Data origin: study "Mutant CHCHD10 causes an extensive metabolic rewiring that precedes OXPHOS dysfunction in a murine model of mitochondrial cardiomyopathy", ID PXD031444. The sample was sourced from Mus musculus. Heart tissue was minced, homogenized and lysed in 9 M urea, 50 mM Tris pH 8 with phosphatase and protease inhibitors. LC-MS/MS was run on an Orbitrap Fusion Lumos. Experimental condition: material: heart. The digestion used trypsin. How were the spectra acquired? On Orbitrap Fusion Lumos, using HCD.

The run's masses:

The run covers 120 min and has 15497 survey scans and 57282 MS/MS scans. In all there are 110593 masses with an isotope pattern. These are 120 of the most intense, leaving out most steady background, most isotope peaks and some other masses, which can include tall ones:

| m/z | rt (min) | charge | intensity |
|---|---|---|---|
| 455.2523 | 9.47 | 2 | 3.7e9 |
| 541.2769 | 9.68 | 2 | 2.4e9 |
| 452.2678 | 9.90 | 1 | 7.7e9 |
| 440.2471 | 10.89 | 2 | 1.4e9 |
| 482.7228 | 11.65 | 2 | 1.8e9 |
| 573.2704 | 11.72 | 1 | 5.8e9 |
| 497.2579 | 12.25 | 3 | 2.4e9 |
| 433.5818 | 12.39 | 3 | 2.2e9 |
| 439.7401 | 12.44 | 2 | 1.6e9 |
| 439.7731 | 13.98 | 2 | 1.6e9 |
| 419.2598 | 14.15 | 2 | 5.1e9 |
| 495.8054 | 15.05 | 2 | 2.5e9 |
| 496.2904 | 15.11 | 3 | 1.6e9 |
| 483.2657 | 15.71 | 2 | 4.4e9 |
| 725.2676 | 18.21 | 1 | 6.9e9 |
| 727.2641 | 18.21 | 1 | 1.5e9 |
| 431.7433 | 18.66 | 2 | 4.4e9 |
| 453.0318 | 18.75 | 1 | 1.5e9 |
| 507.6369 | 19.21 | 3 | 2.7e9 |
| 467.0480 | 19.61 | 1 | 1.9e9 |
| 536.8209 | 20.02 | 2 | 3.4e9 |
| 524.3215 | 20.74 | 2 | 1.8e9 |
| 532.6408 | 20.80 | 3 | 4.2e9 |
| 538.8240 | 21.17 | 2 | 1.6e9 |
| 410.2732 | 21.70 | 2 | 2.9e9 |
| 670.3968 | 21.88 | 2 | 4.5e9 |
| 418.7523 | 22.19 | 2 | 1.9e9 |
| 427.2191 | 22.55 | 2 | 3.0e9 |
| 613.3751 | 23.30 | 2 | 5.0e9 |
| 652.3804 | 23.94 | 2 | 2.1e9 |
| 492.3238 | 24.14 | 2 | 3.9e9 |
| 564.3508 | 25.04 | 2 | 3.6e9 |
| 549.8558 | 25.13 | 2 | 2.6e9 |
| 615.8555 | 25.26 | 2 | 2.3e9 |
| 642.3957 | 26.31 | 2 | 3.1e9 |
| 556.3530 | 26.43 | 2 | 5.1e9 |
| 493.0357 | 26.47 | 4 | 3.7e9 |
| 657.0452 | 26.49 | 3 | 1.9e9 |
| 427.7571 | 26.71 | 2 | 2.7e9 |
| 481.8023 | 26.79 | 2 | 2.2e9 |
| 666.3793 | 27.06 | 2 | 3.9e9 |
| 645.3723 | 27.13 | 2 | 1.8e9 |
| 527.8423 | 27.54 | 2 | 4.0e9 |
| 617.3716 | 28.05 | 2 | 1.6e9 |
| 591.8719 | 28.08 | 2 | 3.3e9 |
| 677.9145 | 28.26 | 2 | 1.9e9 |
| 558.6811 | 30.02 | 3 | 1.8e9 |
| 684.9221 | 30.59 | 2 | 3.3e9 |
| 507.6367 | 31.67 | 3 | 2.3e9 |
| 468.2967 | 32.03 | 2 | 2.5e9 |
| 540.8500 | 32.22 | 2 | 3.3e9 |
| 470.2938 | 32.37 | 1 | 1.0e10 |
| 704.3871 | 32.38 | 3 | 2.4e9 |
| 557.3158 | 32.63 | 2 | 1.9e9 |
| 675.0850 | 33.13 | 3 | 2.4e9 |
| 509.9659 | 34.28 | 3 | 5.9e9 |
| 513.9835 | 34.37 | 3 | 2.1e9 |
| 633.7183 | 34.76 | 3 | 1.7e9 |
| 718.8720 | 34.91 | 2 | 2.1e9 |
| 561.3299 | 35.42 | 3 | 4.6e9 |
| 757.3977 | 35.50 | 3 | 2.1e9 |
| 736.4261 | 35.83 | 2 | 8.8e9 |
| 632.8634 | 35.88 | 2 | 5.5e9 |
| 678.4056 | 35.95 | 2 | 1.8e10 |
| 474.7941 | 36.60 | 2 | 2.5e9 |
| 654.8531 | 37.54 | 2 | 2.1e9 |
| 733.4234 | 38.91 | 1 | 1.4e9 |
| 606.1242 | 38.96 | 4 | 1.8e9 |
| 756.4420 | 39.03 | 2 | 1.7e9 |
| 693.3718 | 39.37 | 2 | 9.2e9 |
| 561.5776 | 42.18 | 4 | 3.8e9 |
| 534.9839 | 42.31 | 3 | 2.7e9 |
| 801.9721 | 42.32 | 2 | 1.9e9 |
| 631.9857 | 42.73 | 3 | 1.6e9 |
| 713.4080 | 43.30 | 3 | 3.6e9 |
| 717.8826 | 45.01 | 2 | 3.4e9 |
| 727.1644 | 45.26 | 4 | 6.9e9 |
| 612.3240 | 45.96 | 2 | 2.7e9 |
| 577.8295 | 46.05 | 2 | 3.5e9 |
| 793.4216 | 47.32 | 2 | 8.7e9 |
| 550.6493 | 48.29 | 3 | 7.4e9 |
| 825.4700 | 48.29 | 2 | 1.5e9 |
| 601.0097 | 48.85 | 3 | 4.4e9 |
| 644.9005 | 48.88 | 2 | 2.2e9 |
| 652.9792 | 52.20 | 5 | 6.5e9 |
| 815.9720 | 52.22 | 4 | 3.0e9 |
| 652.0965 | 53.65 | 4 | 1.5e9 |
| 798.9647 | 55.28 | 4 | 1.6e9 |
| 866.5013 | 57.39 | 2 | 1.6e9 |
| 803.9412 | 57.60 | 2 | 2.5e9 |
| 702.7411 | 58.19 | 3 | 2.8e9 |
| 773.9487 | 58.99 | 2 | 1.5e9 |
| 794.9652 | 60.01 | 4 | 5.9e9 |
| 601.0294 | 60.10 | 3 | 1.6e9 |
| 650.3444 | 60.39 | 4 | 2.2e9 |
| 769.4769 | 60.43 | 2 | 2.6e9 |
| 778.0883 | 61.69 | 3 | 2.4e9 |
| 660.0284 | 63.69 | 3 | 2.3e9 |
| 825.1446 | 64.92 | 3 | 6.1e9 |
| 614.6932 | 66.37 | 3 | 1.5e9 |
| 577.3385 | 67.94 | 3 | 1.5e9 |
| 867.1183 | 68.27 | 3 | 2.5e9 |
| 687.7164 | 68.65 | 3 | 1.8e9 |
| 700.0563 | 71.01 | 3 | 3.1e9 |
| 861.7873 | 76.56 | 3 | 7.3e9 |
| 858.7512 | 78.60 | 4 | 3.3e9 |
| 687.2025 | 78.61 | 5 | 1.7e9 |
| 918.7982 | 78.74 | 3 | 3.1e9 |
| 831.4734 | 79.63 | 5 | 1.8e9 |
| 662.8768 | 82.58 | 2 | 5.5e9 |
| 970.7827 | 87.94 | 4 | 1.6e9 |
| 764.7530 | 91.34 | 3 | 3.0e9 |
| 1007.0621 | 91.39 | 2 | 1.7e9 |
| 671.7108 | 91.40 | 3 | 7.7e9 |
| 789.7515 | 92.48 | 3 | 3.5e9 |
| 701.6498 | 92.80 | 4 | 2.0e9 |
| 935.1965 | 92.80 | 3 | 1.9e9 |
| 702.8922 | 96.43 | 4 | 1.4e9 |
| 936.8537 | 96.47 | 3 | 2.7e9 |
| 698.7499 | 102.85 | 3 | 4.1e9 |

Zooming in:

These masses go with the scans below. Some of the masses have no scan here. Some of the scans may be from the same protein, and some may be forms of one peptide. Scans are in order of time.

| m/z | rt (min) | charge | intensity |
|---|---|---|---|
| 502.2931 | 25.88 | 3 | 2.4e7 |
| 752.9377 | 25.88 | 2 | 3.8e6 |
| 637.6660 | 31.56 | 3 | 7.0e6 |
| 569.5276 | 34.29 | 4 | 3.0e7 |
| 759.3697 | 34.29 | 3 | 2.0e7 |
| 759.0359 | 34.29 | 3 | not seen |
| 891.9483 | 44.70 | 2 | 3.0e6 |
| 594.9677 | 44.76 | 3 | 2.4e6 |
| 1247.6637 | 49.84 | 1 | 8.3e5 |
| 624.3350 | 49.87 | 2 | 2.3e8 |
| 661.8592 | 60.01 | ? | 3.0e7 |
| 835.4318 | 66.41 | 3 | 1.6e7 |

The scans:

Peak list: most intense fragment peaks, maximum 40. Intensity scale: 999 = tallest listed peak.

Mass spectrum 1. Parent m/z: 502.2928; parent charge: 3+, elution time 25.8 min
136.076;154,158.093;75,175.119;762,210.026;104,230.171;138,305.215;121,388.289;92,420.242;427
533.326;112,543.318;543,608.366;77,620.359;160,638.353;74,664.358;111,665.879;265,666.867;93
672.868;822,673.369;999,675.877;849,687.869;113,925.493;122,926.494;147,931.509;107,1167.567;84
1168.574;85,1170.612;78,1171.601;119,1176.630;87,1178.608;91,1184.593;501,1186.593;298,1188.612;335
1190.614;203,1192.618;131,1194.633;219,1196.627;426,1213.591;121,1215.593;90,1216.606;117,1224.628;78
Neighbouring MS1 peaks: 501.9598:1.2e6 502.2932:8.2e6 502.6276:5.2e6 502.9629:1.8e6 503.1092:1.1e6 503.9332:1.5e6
Interpretation: (+304.21)-DLSYK(+304.21)DR
Estimated probability: 95%
Also possible: n/a
Peak identities: 175.119 = y1, 543.318 = y6++, 420.242 = b1, 533.326 = b2, 620.359 = b3, 608.366 = b5++, 665.879 = b6++, 158.093 = y1-NH3, 136.076 = Y immonium, 305.215 = cleaved tag

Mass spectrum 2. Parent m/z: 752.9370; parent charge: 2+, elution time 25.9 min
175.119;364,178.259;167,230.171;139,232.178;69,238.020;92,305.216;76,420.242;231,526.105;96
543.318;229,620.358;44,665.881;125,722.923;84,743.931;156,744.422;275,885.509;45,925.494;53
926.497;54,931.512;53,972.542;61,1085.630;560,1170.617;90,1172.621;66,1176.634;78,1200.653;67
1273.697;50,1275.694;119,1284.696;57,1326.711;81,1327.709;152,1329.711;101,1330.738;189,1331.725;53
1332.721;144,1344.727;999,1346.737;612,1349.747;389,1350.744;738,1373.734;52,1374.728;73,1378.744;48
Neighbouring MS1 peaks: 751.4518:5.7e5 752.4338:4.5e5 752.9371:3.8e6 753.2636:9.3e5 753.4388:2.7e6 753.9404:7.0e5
The same neutral mass as scan 1, in a different charge state and at about the same time. The peaks in common include scan 1's b1, b3, b6++, y1 and y6++.
Interpretation: (+304.21)-DLSYK(+304.21)DR
Estimated probability: 95%
Also possible: n/a
Peak identities: 175.119 = y1, 885.509 = y4, 972.542 = y5, 1085.630 = y6, 543.318 = y6++, 420.242 = b1, 620.358 = b3, 665.881 = b6++, 743.931 = prec-H2O++, 744.422 = prec-NH3++, 305.216 = cleaved tag

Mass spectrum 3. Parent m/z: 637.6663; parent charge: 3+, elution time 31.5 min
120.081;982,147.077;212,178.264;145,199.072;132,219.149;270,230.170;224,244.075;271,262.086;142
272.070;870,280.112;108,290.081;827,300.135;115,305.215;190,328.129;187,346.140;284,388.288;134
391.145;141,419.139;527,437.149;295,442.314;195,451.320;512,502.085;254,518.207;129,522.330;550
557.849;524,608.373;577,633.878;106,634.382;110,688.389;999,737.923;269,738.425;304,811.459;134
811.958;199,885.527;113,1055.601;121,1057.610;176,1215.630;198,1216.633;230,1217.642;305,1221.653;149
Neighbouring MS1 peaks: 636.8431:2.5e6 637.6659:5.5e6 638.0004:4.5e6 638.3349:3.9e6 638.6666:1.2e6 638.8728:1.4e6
Interpretation: EC(+57.02)FVC(+57.02)TAC(+57.02)K(+304.21)K(+304.21)
Estimated probability: 99%
Also possible: n/a
Peak identities: 451.320 = y1, 442.314 = y2++, 522.330 = y3++, 557.849 = y4++, 608.373 = y5++, 688.389 = y6++, 737.923 = y7++, 811.459 = y8++, 290.081 = b2, 437.149 = b3, 272.070 = b2-H2O, 419.139 = b3-H2O, 518.207 = b4-H2O, 262.086 = a2, 120.081 = F immonium, 305.215 = cleaved tag, 738.425 = y7++ 13C, 811.958 = y8++ 13C

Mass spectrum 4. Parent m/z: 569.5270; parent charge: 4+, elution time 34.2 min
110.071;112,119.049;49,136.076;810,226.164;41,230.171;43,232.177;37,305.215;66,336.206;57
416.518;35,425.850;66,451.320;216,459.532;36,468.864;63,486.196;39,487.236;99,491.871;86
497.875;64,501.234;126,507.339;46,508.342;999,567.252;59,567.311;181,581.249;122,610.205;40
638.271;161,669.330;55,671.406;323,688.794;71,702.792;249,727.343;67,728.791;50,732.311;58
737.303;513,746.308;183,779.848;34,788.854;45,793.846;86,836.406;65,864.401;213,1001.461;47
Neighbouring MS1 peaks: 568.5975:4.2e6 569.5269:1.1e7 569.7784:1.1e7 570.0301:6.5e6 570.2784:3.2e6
Interpretation: (+304.21)-FDC(+57.02)HHC(+57.02)NESLYGK(+304.21)
Estimated probability: 99%
Also possible: n/a
Peak identities: 451.320 = y1, 226.164 = y1++, 508.342 = y2, 671.406 = y3, 336.206 = y3++, 567.311 = b2, 727.343 = b3, 864.401 = b4, 1001.461 = b5, 501.234 = b5++, 581.249 = b6++, 638.271 = b7++, 425.850 = b7+++, 702.792 = b8++, 468.864 = b8+++, 746.308 = b9++, 497.875 = b9+++, 737.303 = b9-H2O++, 793.846 = b10-H2O++, 836.406 = a4, 110.071 = H immonium, 136.076 = Y immonium, 305.215 = cleaved tag

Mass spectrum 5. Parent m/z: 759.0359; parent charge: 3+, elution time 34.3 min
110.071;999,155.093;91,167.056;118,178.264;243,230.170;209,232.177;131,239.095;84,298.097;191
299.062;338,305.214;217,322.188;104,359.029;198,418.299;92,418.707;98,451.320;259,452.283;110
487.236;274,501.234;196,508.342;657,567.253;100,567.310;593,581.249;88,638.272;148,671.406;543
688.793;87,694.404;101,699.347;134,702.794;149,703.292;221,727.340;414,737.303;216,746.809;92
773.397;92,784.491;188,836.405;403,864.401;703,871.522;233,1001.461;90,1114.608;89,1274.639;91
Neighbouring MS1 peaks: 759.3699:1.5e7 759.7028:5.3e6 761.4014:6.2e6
Same neutral mass as scan 4, at another charge and at about the same time. Shared peaks include that scan's b5, b5++, b6++, b7++, b8++, y1, y2 and y3.
Interpretation: (+304.21)-FDC(+57.02)HHC(+57.02)NESLYGK(+304.21)
Estimated probability: 99%
Also possible: n/a
Peak identities: 451.320 = y1, 508.342 = y2, 671.406 = y3, 784.491 = y4, 871.522 = y5, 1114.608 = y7, 1274.639 = y8, 452.283 = b1, 567.310 = b2, 727.340 = b3, 864.401 = b4, 1001.461 = b5, 501.234 = b5++, 581.249 = b6++, 638.272 = b7++, 702.794 = b8++, 737.303 = b9-H2O++, 699.347 = a3, 836.405 = a4, 298.097 = internal C(+57.02)H, 110.071 = H immonium, 305.214 = cleaved tag, 703.292 = b8++ 13C

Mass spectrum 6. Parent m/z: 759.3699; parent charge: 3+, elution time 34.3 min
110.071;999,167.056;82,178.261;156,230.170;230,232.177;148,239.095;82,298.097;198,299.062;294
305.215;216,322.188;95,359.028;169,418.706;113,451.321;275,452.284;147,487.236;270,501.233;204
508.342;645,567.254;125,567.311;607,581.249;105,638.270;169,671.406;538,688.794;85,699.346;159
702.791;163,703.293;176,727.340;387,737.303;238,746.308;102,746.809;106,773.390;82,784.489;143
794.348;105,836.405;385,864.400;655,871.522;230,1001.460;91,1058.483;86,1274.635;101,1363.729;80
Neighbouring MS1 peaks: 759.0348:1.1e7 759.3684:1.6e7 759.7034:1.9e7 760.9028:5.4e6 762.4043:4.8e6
Interpretation: (+304.21)-FDC(+57.02)HHC(+57.02)NESLYGK(+304.21) with an M+1 precursor
Estimated probability: 99%
Also possible: n/a
Peak identities: 451.321 = y1, 508.342 = y2, 671.406 = y3, 784.489 = y4, 871.522 = y5, 1274.635 = y8, 452.284 = b1, 567.311 = b2, 727.340 = b3, 864.400 = b4, 1001.460 = b5, 501.233 = b5++, 581.249 = b6++, 638.270 = b7++, 702.791 = b8++, 746.308 = b9++, 737.303 = b9-H2O++, 699.346 = a3, 836.405 = a4, 298.097 = internal C(+57.02)H, 110.071 = H immonium, 305.215 = cleaved tag, 703.293 = b8++ 13C, 746.809 = b9++ 13C

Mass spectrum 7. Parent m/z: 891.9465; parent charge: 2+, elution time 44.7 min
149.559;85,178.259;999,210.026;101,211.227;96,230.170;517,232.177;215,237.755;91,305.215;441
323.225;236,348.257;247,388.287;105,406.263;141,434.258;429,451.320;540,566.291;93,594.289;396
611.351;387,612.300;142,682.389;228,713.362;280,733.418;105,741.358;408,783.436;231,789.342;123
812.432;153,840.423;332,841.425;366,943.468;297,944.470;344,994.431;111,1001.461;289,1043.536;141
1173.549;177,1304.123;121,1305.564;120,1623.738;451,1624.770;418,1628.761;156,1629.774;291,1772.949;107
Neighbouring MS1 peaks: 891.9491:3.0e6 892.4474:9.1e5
Interpretation: (+304.21)-EC(+57.02)FVC(+57.02)TAC(+57.02)K(+304.21)
Estimated probability: 99%
Also possible: n/a
Peak identities: 451.320 = y1, 611.351 = y2, 682.389 = y3, 783.436 = y4, 943.468 = y5, 434.258 = b1, 594.289 = b2, 741.358 = b3, 840.423 = b4, 406.263 = a1, 566.291 = a2, 713.362 = a3, 812.432 = a4, 305.215 = cleaved tag, 944.470 = y5 13C

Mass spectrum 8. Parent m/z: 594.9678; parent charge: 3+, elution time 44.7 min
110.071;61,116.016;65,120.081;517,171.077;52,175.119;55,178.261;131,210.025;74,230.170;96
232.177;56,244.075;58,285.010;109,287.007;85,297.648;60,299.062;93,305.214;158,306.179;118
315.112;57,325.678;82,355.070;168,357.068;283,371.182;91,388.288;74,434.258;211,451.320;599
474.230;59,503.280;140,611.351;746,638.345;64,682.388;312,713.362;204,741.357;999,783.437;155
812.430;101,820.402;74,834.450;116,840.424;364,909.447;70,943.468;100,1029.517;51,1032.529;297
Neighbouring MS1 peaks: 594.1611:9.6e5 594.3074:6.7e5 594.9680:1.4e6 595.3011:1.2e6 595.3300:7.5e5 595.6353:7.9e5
Same neutral mass as scan 7, in a different charge state and at about the same time. Recurring here: that scan's b1, b3, b4, y1, y2, y3, y4 and y5.
Interpretation: (+304.21)-EC(+57.02)FVC(+57.02)TAC(+57.02)K(+304.21)
Estimated probability: 99%
Also possible: n/a
Peak identities: 451.320 = y1, 611.351 = y2, 306.179 = y2++, 682.388 = y3, 783.437 = y4, 943.468 = y5, 434.258 = b1, 741.357 = b3, 840.424 = b4, 713.362 = a3, 812.430 = a4, 120.081 = F immonium, 305.214 = cleaved tag

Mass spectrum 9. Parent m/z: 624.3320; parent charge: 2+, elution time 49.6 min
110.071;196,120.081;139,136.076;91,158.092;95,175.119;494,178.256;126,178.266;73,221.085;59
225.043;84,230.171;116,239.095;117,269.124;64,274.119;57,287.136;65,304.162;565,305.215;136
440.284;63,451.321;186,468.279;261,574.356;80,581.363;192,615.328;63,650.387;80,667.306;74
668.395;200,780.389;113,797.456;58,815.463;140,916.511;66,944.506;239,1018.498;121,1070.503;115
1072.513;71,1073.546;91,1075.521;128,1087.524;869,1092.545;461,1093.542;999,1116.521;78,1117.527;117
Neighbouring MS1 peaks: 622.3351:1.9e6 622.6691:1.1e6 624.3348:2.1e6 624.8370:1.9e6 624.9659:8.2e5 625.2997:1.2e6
Interpretation: (+304.21)-YISFEER
Estimated probability: 99%
Also possible: n/a
Peak identities: 175.119 = y1, 304.162 = y2, 667.306 = y5, 780.389 = y6, 468.279 = b1, 581.363 = b2, 668.395 = b3, 815.463 = b4, 944.506 = b5, 1073.546 = b6, 158.092 = y1-NH3, 287.136 = y2-NH3, 650.387 = b3-H2O, 797.456 = b4-H2O, 440.284 = a1, 916.511 = a5, 615.328 = prec-H2O++, 120.081 = F immonium, 136.076 = Y immonium, 305.215 = cleaved tag

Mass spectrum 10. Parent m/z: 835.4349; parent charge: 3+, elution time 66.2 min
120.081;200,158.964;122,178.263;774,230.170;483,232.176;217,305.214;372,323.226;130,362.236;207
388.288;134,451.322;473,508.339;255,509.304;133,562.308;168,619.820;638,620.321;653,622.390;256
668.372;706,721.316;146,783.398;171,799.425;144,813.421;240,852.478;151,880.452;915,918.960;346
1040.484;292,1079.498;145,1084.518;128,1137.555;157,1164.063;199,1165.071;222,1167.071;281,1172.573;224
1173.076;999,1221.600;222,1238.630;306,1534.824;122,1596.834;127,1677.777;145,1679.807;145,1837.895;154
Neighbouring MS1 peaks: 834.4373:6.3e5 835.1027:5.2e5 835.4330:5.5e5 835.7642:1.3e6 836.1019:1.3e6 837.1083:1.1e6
Interpretation: (+304.21)-GFLTERDDILC(+57.02)PDC(+57.02)GK(+304.21)
Estimated probability: 99%
Also possible: n/a
Peak identities: 451.322 = y1, 508.339 = y2, 668.372 = y3, 783.398 = y4, 880.452 = y5, 1040.484 = y6, 362.236 = b1, 509.304 = b2, 622.390 = b3, 852.478 = b5, 562.308 = b7++, 1238.630 = b8, 619.820 = b8++, 918.960 = b13++, 1221.600 = b8-NH3, 120.081 = F immonium, 305.214 = cleaved tag, 620.321 = b8++ 13C

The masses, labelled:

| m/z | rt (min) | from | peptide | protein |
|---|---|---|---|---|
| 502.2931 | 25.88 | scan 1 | (+304.21)-DLSYK(+304.21)DR | Fhl2 |
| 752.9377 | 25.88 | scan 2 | (+304.21)-DLSYK(+304.21)DR | Fhl2 |
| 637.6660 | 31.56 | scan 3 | EC(+57.02)FVC(+57.02)TAC(+57.02)K(+304.21)K(+304.21) | Fhl2 |
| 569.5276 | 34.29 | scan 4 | (+304.21)-FDC(+57.02)HHC(+57.02)NESLYGK(+304.21) | Fhl2 |
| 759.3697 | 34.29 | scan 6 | (+304.21)-FDC(+57.02)HHC(+57.02)NESLYGK(+304.21) with an M+1 precursor | Fhl2 |
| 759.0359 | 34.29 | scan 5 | (+304.21)-FDC(+57.02)HHC(+57.02)NESLYGK(+304.21) | Fhl2 |
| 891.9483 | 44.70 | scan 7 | (+304.21)-EC(+57.02)FVC(+57.02)TAC(+57.02)K(+304.21) | Fhl2 |
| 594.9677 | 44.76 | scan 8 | (+304.21)-EC(+57.02)FVC(+57.02)TAC(+57.02)K(+304.21) | Fhl2 |
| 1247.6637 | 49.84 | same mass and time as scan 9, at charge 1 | (+304.21)-YISFEER | Fhl2 |
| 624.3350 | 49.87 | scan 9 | (+304.21)-YISFEER | Fhl2 |
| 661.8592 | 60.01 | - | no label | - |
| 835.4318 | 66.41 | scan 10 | (+304.21)-GFLTERDDILC(+57.02)PDC(+57.02)GK(+304.21) | Fhl2 |

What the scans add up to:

- Scans 1, 2, 3, 4, 5, 6, 7, 8, 9 and 10: 6 peptides of Four and a half LIM domains protein 2 (Fhl2, O70433). These scans cover residues 5-17, 53-59, 184-193, 236-242 and 262-277 of its 279 residues.